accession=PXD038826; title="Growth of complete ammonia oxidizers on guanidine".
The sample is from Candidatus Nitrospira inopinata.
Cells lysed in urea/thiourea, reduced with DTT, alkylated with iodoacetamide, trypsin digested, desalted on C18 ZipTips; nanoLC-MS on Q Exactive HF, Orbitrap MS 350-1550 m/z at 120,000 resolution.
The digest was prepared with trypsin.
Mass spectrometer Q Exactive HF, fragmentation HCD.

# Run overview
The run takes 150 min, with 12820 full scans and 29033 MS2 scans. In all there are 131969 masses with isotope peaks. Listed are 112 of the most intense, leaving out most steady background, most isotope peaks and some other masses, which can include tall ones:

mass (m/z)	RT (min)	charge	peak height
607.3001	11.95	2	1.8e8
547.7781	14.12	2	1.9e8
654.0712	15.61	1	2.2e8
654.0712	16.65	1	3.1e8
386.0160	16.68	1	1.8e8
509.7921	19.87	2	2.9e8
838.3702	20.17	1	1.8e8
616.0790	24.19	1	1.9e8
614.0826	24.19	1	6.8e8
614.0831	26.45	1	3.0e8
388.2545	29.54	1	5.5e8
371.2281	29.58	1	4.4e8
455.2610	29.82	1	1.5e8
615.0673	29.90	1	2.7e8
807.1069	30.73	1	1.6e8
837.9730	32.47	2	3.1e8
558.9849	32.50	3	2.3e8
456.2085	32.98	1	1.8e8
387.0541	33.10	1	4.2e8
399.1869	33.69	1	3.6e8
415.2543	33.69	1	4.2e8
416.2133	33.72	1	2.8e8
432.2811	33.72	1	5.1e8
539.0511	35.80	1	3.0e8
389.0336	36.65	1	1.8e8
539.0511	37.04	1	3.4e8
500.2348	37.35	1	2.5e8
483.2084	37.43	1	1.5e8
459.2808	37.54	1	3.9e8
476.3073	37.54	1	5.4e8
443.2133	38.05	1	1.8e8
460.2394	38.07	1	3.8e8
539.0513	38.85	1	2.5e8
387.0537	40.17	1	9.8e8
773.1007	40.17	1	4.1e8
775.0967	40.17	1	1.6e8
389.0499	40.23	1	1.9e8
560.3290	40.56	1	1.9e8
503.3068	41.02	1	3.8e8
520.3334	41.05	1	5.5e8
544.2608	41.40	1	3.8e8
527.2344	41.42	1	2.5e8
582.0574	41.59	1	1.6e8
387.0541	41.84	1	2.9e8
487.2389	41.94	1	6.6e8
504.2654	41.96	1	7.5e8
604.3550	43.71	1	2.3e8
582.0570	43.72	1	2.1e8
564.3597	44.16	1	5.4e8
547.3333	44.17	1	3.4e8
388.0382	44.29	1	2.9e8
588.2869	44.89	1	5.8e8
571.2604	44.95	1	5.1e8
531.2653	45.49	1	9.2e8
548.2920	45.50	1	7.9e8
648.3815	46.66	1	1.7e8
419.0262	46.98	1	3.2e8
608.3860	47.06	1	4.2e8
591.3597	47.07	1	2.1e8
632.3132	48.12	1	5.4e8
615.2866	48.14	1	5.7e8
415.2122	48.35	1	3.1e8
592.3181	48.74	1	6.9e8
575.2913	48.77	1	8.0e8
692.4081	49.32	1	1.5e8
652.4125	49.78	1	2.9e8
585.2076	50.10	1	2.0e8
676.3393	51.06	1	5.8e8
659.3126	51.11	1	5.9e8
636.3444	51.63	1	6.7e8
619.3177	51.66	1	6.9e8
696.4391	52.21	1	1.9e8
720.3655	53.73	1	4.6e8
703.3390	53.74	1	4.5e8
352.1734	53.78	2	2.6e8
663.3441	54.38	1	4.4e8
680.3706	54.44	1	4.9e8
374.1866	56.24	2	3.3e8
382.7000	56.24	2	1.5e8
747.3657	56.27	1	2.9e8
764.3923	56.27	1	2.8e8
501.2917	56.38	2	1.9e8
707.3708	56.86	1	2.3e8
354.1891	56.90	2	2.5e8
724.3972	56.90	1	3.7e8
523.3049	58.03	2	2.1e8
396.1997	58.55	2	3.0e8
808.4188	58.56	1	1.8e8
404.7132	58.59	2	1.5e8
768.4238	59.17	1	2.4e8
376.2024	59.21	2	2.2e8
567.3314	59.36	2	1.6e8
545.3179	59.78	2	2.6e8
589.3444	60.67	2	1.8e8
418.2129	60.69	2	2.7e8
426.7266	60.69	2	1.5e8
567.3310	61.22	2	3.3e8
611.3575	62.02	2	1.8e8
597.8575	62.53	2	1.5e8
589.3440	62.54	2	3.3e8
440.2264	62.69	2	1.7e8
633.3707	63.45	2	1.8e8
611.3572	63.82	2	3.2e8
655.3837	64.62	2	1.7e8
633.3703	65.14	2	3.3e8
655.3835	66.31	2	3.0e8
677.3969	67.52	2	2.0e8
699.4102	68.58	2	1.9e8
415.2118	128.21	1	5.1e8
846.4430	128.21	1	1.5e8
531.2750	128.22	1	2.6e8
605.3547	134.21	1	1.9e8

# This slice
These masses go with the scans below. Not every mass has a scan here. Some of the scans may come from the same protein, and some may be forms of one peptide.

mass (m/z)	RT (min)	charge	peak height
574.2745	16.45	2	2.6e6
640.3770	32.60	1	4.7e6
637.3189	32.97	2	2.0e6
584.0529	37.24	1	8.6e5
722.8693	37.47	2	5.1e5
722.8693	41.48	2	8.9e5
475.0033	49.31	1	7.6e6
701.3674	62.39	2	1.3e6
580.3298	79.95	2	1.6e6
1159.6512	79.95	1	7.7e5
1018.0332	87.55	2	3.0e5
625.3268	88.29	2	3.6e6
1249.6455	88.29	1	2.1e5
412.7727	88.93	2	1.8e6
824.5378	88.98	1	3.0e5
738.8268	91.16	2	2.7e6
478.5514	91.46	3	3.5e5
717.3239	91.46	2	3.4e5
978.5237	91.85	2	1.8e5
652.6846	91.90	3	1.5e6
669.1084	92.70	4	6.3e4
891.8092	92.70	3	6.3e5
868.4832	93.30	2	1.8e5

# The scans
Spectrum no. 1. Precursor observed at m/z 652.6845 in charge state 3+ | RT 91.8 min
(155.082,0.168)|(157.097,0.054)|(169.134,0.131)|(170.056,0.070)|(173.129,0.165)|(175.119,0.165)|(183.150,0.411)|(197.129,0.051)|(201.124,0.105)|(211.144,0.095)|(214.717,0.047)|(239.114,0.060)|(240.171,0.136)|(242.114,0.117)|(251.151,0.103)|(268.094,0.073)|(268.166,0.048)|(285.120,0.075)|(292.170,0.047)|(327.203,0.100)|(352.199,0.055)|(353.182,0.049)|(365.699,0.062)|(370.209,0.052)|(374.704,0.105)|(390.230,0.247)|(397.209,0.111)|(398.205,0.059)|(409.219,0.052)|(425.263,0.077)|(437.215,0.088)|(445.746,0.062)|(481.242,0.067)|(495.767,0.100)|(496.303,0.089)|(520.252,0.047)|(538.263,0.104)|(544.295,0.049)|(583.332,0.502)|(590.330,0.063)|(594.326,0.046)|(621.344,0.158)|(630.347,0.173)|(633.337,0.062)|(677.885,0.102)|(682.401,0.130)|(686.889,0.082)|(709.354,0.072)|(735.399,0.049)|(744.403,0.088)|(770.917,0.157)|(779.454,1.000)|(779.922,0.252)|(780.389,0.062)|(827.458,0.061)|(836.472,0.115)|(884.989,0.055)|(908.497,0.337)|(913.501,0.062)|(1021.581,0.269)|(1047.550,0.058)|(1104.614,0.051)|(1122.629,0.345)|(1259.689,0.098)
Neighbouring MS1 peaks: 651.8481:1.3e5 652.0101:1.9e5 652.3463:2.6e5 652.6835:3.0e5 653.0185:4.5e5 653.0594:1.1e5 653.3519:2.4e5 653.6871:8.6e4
Proposed peptide: (+43.01)-SGPIADIHTLEPVSAHIR [strong]
Interpreted peaks:
y1	175.119
y3	425.263
y4	496.303
y5	583.332
y5++	292.170
y6	682.401
y7	779.454
y7++	390.230
y8	908.497
y9	1021.581
y10	1122.629
y11	1259.689
y11++	630.347
y12++	686.889
y13++	744.403
y14++	779.922
y16++	884.989
y16+++	590.330
y17++	913.501
b3	285.120
b4	398.205
y8-H2O++	445.746
y10-H2O	1104.614
y11-H2O++	621.344
y12-H2O++	677.885
y13-H2O++	735.399
y14-H2O++	770.917
y15-H2O++	827.458
b2-H2O	170.056
a4	370.209
internal GP	155.082
internal PV-CO	169.134
internal PI-CO	183.150
internal PV	197.129
internal PI	211.144
internal HT	239.114
internal IH	251.151
internal GPI	268.166
internal IHT	352.199
internal PIAD	397.209
internal SAHI	409.219
internal ADIH	437.215
internal HTLE	481.242

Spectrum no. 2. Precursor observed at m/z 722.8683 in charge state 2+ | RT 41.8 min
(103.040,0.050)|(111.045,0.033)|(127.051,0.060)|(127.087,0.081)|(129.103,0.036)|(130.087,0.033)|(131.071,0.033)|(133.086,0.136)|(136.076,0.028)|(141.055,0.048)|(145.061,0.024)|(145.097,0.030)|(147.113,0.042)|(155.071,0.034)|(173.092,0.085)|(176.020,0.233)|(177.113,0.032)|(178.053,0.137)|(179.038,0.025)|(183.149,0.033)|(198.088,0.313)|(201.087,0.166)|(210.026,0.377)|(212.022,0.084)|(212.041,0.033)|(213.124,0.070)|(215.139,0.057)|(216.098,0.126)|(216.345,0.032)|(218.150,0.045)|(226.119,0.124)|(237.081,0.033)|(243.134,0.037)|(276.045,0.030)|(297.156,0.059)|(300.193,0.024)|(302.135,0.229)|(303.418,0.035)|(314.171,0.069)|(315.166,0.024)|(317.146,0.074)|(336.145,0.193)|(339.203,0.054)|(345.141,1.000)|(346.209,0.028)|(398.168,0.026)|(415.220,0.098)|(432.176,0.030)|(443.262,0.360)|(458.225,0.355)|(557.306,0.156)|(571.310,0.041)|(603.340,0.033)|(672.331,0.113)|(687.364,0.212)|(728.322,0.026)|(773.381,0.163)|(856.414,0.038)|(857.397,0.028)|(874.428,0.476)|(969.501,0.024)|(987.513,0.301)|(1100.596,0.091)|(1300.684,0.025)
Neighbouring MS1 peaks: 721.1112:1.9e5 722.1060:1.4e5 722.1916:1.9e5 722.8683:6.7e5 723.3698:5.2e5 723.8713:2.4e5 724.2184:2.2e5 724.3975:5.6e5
Proposed peptide: (+43.01)-TAELITTDNPQAK [strong]
Interpreted peaks:
y1	147.113
y2	218.150
y3	346.209
y4	443.262
y5	557.306
y6	672.331
y7	773.381
y8	874.428
y9	987.513
y10	1100.596
y12	1300.684
b1	145.061
b2	216.098
b3	345.141
b4	458.225
b5	571.310
y1-H2O	129.103
y1-NH3	130.087
y8-H2O	856.414
y8-NH3	857.397
y9-H2O	969.501
b2-H2O	198.088
a3	317.146
internal AE-CO	173.092
internal AE	201.087
internal IT	215.139
internal PQ	226.119
internal EL	243.134
internal PQA	297.156
internal AEL	314.171
internal TTDN	432.176

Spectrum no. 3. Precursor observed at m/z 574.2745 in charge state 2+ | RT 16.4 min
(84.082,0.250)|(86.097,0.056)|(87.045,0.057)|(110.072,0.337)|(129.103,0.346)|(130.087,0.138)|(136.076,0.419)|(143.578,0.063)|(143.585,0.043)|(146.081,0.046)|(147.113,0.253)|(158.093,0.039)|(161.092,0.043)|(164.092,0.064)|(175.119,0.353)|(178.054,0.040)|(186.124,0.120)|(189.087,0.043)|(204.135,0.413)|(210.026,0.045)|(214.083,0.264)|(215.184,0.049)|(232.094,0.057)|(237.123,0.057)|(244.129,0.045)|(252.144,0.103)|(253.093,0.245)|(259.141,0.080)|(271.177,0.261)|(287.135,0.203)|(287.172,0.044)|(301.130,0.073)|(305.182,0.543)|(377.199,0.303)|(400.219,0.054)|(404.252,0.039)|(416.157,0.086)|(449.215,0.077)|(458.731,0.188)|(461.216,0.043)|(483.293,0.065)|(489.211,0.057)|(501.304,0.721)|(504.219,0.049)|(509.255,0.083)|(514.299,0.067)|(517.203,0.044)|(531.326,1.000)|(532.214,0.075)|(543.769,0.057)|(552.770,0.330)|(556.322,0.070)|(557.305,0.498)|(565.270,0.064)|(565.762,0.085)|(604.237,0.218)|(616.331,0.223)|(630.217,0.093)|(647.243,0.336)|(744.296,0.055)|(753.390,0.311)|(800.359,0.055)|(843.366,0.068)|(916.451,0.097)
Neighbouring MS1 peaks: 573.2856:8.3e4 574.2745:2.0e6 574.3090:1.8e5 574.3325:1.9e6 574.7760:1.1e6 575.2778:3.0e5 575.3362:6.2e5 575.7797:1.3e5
Proposed peptide: (+43.01)-STYHDPVTGK [strong]
Interpreted peaks:
y1	147.113
y2	204.135
y3	305.182
y4	404.252
y5	501.304
y6	616.331
y7	753.390
y7++	377.199
y8	916.451
y8++	458.731
y9++	509.255
b2	232.094
b4	532.214
b5	647.243
b6	744.296
b7	843.366
y1-H2O	129.103
y1-NH3	130.087
y2-H2O	186.124
y3-H2O	287.172
y5-H2O	483.293
b2-H2O	214.083
a4	504.219
precursor-H2O++	565.270
precursor-NH3++	565.762
internal HD	253.093
internal YH	301.130
internal YHD	416.157
internal HDPV	449.215
internal TYHD	517.203
imm(K-NH3)	84.082
imm(H)	110.072
imm(Y)	136.076

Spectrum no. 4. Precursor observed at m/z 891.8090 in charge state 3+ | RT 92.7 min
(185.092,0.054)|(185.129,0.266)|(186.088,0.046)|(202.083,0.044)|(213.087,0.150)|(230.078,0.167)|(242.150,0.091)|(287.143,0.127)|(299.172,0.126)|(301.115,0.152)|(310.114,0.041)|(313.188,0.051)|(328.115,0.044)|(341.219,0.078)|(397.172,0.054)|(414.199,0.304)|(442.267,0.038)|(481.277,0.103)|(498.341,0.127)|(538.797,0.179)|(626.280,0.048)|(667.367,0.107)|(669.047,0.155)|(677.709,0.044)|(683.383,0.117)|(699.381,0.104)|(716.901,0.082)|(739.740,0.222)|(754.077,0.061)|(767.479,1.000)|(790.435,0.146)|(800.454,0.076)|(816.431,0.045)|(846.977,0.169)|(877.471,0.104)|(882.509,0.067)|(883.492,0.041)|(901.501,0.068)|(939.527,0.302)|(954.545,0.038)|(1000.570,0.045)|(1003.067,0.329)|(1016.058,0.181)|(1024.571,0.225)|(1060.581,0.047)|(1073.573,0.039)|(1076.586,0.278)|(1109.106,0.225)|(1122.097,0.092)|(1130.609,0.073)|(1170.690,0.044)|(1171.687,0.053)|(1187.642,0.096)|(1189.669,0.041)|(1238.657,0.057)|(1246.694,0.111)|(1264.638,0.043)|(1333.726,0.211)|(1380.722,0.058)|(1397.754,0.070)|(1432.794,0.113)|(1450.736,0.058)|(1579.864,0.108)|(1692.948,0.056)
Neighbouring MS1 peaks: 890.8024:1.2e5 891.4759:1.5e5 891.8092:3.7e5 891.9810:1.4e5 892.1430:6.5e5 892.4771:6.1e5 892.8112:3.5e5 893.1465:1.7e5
Proposed peptide: LANDPDPSK(+43.01)LFVSGIHGDPATPLLR [strong]
Interpreted peaks:
y4	498.341
y7	767.479
y8	882.509
y9	939.527
y10	1076.586
y10++	538.797
y11	1189.669
y12	1246.694
y13	1333.726
y13++	667.367
y14	1432.794
y14++	716.901
y15	1579.864
y15++	790.435
y16	1692.948
y16++	846.977
y19++	1024.571
y21++	1130.609
b2	185.129
b3	299.172
b4	414.199
b6	626.280
y19-NH3++	1016.058
y20-NH3++	1073.573
y21-NH3++	1122.097
b4-NH3	397.172
internal PS	185.092
internal AN	186.088
internal ND-CO	202.083
internal DP	213.087
internal ND	230.078
internal AND	301.115
internal HGD	310.114
internal DPD	328.115

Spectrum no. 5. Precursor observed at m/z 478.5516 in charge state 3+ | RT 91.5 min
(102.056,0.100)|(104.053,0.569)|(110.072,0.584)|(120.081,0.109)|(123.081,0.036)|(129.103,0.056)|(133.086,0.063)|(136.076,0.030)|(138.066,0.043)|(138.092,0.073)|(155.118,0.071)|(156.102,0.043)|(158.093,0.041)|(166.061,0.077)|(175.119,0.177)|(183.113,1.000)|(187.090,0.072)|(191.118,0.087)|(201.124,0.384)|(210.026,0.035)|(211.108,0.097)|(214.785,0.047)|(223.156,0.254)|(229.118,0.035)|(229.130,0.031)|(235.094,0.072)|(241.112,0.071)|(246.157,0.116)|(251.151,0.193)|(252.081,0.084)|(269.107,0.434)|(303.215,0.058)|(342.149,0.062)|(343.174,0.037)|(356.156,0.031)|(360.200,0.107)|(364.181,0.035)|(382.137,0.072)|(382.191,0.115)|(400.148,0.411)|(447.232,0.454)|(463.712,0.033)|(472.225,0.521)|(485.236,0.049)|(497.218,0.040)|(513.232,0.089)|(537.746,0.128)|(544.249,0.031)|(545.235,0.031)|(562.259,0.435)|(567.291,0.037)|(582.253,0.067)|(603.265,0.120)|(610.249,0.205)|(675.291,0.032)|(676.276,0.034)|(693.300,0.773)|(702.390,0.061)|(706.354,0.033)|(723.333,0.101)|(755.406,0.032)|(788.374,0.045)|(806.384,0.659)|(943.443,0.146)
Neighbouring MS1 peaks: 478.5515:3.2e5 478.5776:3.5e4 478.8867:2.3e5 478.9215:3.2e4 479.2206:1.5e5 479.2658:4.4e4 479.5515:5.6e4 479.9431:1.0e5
Proposed peptide: EVMMHIMDSNAR [very strong]
Interpreted peaks:
y1	175.119
y2	246.157
y3	360.200
y4	447.232
y5	562.259
y6	693.300
y7	806.384
y8	943.443
y8++	472.225
y9++	537.746
y10++	603.265
b2	229.118
y1-NH3	158.093
y2-NH3	229.130
y3-NH3	343.174
y5-H2O	544.249
y5-NH3	545.235
y6-H2O	675.291
y6-NH3	676.276
y7-H2O	788.374
y8-NH3++	463.712
b2-H2O	211.108
b3-H2O	342.149
b5-H2O	610.249
b6-H2O	723.333
a1	102.056
a2	201.124
internal HI-CO	223.156
internal MH-CO	241.112
internal HI	251.151
internal MH	269.107
internal MHI	382.191
internal MMH	400.148
internal HIMD	497.218
internal MMHI	513.232
imm(M)	104.053
imm(H)	110.072

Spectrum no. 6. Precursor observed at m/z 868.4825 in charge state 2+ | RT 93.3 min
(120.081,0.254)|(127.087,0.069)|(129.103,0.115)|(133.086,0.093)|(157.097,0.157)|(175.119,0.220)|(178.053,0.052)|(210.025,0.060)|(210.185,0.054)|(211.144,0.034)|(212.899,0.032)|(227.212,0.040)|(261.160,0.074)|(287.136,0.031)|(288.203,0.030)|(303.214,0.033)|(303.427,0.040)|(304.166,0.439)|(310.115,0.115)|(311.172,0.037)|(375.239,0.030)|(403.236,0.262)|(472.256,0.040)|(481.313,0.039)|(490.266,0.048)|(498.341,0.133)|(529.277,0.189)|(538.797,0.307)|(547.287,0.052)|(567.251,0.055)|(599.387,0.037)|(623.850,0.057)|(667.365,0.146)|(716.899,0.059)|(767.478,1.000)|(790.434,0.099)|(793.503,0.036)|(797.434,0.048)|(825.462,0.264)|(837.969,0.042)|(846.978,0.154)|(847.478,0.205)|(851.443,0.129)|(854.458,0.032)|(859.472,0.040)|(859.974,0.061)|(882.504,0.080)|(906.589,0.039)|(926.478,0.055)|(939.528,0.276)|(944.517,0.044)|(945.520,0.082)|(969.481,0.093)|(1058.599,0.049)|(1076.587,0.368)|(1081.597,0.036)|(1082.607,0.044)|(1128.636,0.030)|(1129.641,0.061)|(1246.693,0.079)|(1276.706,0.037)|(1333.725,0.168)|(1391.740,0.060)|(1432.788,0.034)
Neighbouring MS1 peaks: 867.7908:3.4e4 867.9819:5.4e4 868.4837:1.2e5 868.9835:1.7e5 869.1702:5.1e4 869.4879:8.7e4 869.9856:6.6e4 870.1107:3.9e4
Relative to scan 4, this peptide measures about 937.45 Da lighter. Shared peaks include scan 4's y10, y10++, y12, y13, y13++, y14, y14++ and y15++.
Proposed peptide: (+43.01)-LFVSGIHGDPATPLLR [strong]
Interpreted peaks:
y1	175.119
y2	288.203
y4	498.341
y5	599.387
y7	767.478
y8	882.504
y9	939.528
y10	1076.587
y10++	538.797
y12	1246.693
y12++	623.850
y13	1333.725
y13++	667.365
y14	1432.788
y14++	716.899
y15++	790.434
b1	157.097
b2	304.166
b3	403.236
b4	490.266
b5	547.287
b7	797.434
b8	854.458
b9	969.481
y4-NH3	481.313
b4-H2O	472.256
b5-H2O	529.277
a1	129.103
a3	375.239
precursor-H2O++	859.472
precursor-NH3++	859.974
internal PL	211.144
internal HGD	310.115
imm(F)	120.081

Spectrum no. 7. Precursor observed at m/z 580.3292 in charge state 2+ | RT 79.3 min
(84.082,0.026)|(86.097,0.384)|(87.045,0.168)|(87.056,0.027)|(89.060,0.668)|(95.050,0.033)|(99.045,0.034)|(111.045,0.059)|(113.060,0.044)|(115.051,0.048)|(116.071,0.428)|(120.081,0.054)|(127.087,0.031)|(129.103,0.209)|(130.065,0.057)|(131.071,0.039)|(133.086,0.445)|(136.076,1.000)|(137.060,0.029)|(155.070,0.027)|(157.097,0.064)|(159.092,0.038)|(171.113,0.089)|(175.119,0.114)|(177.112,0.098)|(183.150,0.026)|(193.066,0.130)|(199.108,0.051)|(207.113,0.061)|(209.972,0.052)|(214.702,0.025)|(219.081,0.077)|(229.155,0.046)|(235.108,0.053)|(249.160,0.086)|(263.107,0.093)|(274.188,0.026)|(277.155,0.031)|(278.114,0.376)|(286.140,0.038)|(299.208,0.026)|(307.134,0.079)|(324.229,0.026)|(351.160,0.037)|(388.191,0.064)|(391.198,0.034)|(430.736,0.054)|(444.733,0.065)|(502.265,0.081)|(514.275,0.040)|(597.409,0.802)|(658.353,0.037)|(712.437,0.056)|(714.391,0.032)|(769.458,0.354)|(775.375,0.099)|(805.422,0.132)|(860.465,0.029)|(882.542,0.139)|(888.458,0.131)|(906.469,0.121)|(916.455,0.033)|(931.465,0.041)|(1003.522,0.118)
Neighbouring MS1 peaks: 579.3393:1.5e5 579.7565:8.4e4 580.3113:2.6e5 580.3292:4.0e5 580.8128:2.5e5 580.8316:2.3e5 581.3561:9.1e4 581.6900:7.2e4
Proposed peptide: (+43.01)-AYLGDPILVR [strong]
Interpreted peaks:
y1	175.119
y2	274.188
y5	597.409
y5++	299.208
y6	712.437
y7	769.458
y8	882.542
b1	115.051
b2	278.114
b3	391.198
a1	87.056
internal LG	171.113
internal YL-CO	249.160
internal YL	277.155
internal LGD	286.140
internal PIL	324.229
imm(L/I)	86.097
imm(Y)	136.076

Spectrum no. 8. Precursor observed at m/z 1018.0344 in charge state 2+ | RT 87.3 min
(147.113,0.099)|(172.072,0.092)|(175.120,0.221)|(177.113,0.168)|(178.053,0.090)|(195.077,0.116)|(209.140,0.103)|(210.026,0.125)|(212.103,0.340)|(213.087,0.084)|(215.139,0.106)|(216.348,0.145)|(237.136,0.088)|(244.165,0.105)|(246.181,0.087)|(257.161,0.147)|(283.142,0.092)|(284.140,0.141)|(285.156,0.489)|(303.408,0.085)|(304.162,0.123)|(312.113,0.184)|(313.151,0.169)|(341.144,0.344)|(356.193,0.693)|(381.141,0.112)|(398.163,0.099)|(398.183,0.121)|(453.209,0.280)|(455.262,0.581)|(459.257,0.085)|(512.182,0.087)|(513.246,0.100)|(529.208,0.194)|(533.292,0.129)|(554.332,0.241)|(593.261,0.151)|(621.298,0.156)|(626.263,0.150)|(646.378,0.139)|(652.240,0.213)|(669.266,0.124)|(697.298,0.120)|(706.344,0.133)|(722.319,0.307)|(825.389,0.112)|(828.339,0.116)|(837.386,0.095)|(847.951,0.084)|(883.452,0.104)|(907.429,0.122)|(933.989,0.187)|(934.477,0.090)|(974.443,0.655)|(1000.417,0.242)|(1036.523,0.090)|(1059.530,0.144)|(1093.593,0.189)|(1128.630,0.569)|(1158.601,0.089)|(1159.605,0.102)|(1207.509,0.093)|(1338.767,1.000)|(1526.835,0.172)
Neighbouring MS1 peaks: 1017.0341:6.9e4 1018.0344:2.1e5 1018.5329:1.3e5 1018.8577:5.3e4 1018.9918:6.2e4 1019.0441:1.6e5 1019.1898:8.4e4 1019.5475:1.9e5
Proposed peptide: PAPNEGMPLPANTVLTADVK [strong]
Interpreted peaks:
y1	147.113
y2	246.181
y5	533.292
y6	646.378
y11	1128.630
y13	1338.767
y15	1526.835
y18++	933.989
b7	697.298
b9	907.429
internal APN	283.142
internal PNE	341.144
internal PNEGM	529.208
internal PNEGMP	626.263

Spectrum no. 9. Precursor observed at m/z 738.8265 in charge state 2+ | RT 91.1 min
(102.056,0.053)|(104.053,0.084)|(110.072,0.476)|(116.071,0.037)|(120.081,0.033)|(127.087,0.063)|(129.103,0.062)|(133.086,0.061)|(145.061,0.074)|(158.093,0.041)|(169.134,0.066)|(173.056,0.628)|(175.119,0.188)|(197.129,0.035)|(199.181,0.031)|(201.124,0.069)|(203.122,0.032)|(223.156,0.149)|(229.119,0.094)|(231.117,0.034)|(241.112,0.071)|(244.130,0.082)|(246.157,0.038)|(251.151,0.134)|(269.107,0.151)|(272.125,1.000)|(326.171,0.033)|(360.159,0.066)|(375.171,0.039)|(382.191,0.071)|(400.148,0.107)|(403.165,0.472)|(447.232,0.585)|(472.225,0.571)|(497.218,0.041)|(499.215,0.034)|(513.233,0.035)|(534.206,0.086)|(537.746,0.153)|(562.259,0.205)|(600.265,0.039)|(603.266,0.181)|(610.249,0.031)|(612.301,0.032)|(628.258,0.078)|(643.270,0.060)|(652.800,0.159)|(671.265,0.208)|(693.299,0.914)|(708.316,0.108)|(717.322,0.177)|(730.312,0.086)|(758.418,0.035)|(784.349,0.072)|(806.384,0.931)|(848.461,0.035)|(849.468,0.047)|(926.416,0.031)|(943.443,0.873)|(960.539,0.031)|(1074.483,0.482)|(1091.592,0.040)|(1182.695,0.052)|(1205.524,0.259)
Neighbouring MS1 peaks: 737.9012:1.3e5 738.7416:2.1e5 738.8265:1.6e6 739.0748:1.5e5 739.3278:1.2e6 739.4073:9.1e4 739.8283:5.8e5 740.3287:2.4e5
Against scan 5, the neutral mass is about 43.01 Da heavier. Shared peaks include that scan's y4, y5, y6, y7, y8, y8++, y9++ and y10++. Shifted by that mass: that scan's b2 to 272.125.
Proposed peptide: (+43.01)-EVMMHIMDSNAR [strong]
Interpreted peaks:
y1	175.119
y2	246.157
y4	447.232
y5	562.259
y6	693.299
y7	806.384
y8	943.443
y8++	472.225
y9	1074.483
y9++	537.746
y10	1205.524
y10++	603.266
y11++	652.800
b1	173.056
b2	272.125
b3	403.165
b4	534.206
b5	671.265
b6	784.349
y1-NH3	158.093
y8-NH3	926.416
a1	145.061
a2	244.130
a3	375.171
a5	643.270
precursor-NH3++	730.312
internal VM-CO	203.122
internal HI-CO	223.156
internal VM	231.117
internal MH-CO	241.112
internal HI	251.151
internal MH	269.107
internal IMD	360.159
internal MHI	382.191
internal MMH	400.148
internal HIMD	497.218
internal VMMH	499.215
internal MMHI	513.233
imm(E)	102.056
imm(M)	104.053
imm(H)	110.072

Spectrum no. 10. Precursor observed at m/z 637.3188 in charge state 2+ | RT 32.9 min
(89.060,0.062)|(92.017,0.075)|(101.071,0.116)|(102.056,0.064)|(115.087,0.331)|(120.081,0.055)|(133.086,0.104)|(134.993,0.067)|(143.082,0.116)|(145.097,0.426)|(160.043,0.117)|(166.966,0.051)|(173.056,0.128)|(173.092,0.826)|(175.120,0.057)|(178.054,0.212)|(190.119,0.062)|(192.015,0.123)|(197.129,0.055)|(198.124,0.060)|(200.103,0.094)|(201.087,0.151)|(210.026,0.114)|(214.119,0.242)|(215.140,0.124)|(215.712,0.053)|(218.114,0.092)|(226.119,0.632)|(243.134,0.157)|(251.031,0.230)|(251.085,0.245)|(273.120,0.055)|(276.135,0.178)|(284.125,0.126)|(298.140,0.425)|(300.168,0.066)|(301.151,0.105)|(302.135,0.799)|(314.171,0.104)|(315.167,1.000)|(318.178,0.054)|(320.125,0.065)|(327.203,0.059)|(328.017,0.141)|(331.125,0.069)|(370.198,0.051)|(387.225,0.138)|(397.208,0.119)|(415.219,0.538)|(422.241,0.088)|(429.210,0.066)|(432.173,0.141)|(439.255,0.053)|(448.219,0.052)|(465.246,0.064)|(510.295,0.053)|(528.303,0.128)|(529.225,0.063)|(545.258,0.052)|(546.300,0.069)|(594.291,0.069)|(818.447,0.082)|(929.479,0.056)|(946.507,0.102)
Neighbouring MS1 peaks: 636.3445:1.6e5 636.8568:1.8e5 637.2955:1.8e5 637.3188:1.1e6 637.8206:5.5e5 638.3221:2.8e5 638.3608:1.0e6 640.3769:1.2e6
Proposed peptide: TAELITTDNPQA [very strong]
Interpreted peaks:
y2	218.114
y3	315.167
y4	429.210
b2	173.092
b3	302.135
b4	415.219
b5	528.303
y2-H2O	200.103
y2-NH3	201.087
y3-NH3	298.140
b3-H2O	284.125
b4-H2O	397.208
b5-H2O	510.295
a2	145.097
a4	387.225
internal IT-H2O	197.129
internal PQ-CO	198.124
internal IT	215.140
internal PQ	226.119
internal EL	243.134
internal AEL	314.171
internal TDN	331.125
internal TTDN	432.173
imm(Q)	101.071
imm(E)	102.056

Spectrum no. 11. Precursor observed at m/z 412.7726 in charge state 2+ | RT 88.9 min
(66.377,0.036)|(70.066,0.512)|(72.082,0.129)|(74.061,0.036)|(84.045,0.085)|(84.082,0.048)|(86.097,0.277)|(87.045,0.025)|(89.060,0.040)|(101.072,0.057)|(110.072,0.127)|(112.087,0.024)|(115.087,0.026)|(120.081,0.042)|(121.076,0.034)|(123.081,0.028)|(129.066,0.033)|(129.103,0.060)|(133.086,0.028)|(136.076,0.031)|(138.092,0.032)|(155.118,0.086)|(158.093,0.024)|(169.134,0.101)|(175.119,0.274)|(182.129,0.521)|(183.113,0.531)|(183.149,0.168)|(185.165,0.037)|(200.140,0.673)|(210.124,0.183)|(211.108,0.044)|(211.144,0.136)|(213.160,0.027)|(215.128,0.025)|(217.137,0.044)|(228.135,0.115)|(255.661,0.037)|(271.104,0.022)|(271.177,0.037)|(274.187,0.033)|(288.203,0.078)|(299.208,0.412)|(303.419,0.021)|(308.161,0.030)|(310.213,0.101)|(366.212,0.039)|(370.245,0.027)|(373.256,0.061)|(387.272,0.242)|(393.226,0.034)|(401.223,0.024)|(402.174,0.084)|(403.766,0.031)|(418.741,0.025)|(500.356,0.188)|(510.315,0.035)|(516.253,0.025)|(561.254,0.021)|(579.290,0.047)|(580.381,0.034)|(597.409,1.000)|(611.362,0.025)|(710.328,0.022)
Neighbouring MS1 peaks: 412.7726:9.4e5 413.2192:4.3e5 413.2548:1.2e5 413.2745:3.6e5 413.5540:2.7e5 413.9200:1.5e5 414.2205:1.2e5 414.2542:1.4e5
Proposed peptide: QVPLVIR [very strong]
Interpreted peaks:
y1	175.119
y2	288.203
y3	387.272
y4	500.356
y5	597.409
y5++	299.208
b2	228.135
y1-NH3	158.093
y2-NH3	271.177
y3-NH3	370.245
y5-NH3	580.381
b2-H2O	210.124
b2-NH3	211.108
b3-NH3	308.161
a1	101.072
a2	200.140
precursor-H2O++	403.766
internal PL-CO	183.149
internal LV-CO	185.165
internal PL	211.144
internal LV	213.160
internal VPL	310.213
imm(P)	70.066
imm(V)	72.082
imm(Q-NH3)	84.045
imm(L/I)	86.097
imm(R-NH3)	112.087

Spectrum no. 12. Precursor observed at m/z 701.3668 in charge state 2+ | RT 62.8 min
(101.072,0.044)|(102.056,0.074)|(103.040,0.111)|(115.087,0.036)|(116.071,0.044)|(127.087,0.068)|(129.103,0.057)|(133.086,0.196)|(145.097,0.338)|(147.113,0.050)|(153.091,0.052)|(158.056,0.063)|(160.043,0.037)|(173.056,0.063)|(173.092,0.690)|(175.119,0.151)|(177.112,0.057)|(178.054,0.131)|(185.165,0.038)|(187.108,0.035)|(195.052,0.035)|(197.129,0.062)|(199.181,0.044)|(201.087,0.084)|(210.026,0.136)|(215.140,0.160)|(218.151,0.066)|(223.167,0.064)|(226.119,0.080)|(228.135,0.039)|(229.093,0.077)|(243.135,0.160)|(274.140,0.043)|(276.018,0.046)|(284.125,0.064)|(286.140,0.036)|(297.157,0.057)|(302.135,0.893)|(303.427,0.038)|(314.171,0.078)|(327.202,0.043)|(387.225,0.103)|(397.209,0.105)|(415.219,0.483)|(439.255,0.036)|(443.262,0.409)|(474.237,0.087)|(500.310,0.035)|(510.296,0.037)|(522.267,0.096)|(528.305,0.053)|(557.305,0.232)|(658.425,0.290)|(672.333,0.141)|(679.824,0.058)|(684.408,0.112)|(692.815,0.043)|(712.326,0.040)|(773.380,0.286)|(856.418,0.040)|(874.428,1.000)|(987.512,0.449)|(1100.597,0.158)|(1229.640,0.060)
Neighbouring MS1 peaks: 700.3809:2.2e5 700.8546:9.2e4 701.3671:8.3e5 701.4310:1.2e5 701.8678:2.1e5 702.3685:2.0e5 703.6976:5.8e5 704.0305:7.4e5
Relative to scan 2, this peptide measures about 43.00 Da lighter. Recurring here: scan 2's y2, y4, y5, y6, y7, y8, y9 and y10. Moved by the same mass: that scan's b2 to 173.092, b3 to 302.135, b4 to 415.219, b5 to 528.305.
Proposed peptide: TAELITTDNPQAK [very strong]
Interpreted peaks:
y1	147.113
y2	218.151
y4	443.262
y5	557.305
y6	672.333
y7	773.380
y8	874.428
y9	987.512
y10	1100.597
y11	1229.640
b2	173.092
b3	302.135
b4	415.219
b5	528.305
y1-H2O	129.103
y8-H2O	856.418
b3-H2O	284.125
b4-H2O	397.209
b5-H2O	510.296
a2	145.097
a3	274.140
a4	387.225
a5	500.310
internal IT-H2O	197.129
internal AE	201.087
internal IT	215.140
internal PQ	226.119
internal EL	243.135
internal PQA	297.157
internal AEL	314.171
imm(Q)	101.072
imm(E)	102.056

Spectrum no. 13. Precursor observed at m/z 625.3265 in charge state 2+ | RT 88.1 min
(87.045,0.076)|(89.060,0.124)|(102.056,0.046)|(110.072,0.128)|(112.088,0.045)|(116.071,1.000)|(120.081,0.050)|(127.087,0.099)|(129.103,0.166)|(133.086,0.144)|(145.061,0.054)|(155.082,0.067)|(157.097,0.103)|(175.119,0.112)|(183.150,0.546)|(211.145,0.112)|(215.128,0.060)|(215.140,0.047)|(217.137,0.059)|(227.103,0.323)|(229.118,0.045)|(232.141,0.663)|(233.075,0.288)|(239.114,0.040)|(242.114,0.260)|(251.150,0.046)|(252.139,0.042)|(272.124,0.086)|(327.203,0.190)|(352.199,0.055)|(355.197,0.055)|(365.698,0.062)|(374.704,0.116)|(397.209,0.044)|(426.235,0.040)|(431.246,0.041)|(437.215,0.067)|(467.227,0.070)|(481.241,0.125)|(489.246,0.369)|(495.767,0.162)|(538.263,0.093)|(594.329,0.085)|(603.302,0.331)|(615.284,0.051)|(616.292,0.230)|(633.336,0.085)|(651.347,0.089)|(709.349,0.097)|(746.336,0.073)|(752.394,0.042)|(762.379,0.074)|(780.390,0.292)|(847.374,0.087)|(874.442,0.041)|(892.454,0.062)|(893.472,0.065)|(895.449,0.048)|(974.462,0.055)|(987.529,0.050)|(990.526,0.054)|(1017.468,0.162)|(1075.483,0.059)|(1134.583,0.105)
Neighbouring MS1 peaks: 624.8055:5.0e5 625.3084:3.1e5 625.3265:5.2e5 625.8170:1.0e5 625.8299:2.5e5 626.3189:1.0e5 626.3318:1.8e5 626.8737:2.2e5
Proposed peptide: SGPIADIHTLEP [very strong]
Interpreted peaks:
y1	116.071
y8	895.449
b2	145.061
b3	242.114
b4	355.197
b5	426.235
b9	892.454
b11	1134.583
y2-H2O	227.103
y9-H2O	990.526
y9-H2O++	495.767
b9-H2O	874.442
b10-H2O	987.529
a4	327.203
internal IHT	352.199
internal PIAD	397.209
internal ADIH	437.215
internal DIHT	467.227
internal HTLE	481.241
imm(E)	102.056
imm(H)	110.072

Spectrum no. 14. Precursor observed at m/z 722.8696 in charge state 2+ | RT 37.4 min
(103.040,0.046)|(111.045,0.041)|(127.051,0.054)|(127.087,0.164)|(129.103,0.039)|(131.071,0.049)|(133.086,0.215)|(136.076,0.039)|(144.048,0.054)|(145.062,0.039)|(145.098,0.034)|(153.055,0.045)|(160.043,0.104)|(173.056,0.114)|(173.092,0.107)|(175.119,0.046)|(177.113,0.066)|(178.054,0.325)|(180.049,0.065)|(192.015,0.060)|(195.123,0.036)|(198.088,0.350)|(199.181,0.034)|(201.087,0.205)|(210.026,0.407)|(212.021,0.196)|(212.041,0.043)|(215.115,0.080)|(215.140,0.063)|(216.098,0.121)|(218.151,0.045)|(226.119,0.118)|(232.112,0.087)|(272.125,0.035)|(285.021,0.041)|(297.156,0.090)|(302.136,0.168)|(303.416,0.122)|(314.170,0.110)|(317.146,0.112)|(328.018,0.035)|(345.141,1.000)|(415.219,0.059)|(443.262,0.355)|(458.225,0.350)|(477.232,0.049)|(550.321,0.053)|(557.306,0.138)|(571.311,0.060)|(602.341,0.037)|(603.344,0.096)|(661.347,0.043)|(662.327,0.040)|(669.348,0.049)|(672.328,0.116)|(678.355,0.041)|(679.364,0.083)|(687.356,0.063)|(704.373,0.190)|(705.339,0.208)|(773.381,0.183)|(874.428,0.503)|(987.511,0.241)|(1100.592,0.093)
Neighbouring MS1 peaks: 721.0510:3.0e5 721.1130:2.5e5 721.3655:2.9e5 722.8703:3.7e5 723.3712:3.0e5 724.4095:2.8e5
Same precursor as scan 2, but 4 min earlier. Shared peaks include that scan's y2, y4, y5, y6, y7, y8, y9 and y10.
Proposed peptide: (+43.01)-TAELITTDNPQAK [strong]
Interpreted peaks:
y2	218.151
y4	443.262
y5	557.306
y6	672.328
y7	773.381
y8	874.428
y9	987.511
y10	1100.592
b1	145.062
b2	216.098
b3	345.141
b4	458.225
b5	571.311
y1-H2O	129.103
b2-H2O	198.088
a3	317.146
internal AE-CO	173.092
internal AE	201.087
internal IT	215.140
internal PQ	226.119
internal PQA	297.156
internal AEL	314.170

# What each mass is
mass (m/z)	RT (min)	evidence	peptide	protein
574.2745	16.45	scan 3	(+43.01)-STYHDPVTGK	Plastocyanin-like domain-containing protein (A0A0S4KVS0)
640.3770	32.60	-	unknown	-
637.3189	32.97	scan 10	TAELITTDNPQA	Plastocyanin-like domain-containing protein (A0A0S4KVS0)
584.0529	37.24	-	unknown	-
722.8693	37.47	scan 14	(+43.01)-TAELITTDNPQAK	Plastocyanin-like domain-containing protein (A0A0S4KVS0)
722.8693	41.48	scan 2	(+43.01)-TAELITTDNPQAK	Plastocyanin-like domain-containing protein (A0A0S4KVS0)
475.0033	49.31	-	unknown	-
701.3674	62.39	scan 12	TAELITTDNPQAK	Plastocyanin-like domain-containing protein (A0A0S4KVS0)
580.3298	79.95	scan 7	(+43.01)-AYLGDPILVR	Plastocyanin-like domain-containing protein (A0A0S4KVS0)
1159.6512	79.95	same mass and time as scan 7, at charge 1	(+43.01)-AYLGDPILVR	Plastocyanin-like domain-containing protein (A0A0S4KVS0)
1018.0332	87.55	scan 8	PAPNEGMPLPANTVLTADVK	Plastocyanin-like domain-containing protein (A0A0S4KVS0)
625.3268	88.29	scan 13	SGPIADIHTLEP	Plastocyanin-like domain-containing protein (A0A0S4KVS0)
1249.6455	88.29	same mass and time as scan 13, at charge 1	SGPIADIHTLEP	Plastocyanin-like domain-containing protein (A0A0S4KVS0)
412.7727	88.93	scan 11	QVPLVIR	Plastocyanin-like domain-containing protein (A0A0S4KVS0)
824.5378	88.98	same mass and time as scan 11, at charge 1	QVPLVIR	Plastocyanin-like domain-containing protein (A0A0S4KVS0)
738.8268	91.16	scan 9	(+43.01)-EVMMHIMDSNAR	Plastocyanin-like domain-containing protein (A0A0S4KVS0)
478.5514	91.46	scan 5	EVMMHIMDSNAR	Plastocyanin-like domain-containing protein (A0A0S4KVS0)
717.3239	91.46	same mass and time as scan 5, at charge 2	EVMMHIMDSNAR	Plastocyanin-like domain-containing protein (A0A0S4KVS0)
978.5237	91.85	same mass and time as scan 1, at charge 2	(+43.01)-SGPIADIHTLEPVSAHIR	Plastocyanin-like domain-containing protein (A0A0S4KVS0)
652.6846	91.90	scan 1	(+43.01)-SGPIADIHTLEPVSAHIR	Plastocyanin-like domain-containing protein (A0A0S4KVS0)
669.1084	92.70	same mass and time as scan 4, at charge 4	LANDPDPSK(+43.01)LFVSGIHGDPATPLLR	Plastocyanin-like domain-containing protein (A0A0S4KVS0)
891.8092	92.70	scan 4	LANDPDPSK(+43.01)LFVSGIHGDPATPLLR	Plastocyanin-like domain-containing protein (A0A0S4KVS0)
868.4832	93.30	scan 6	(+43.01)-LFVSGIHGDPATPLLR	Plastocyanin-like domain-containing protein (A0A0S4KVS0)

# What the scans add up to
- Scans 1, 2, 3, 4, 5, 6, 7, 8, 9, 10, 11, 12, 13 and 14: 11 peptides of Plastocyanin-like domain-containing protein (NITINOP_0723, A0A0S4KVS0, Candidatus Nitrospira). These scans cover residues 745-751, 814-833, 937-946, 950-967, 972-996 and 1044-1078 of its 1577 residues.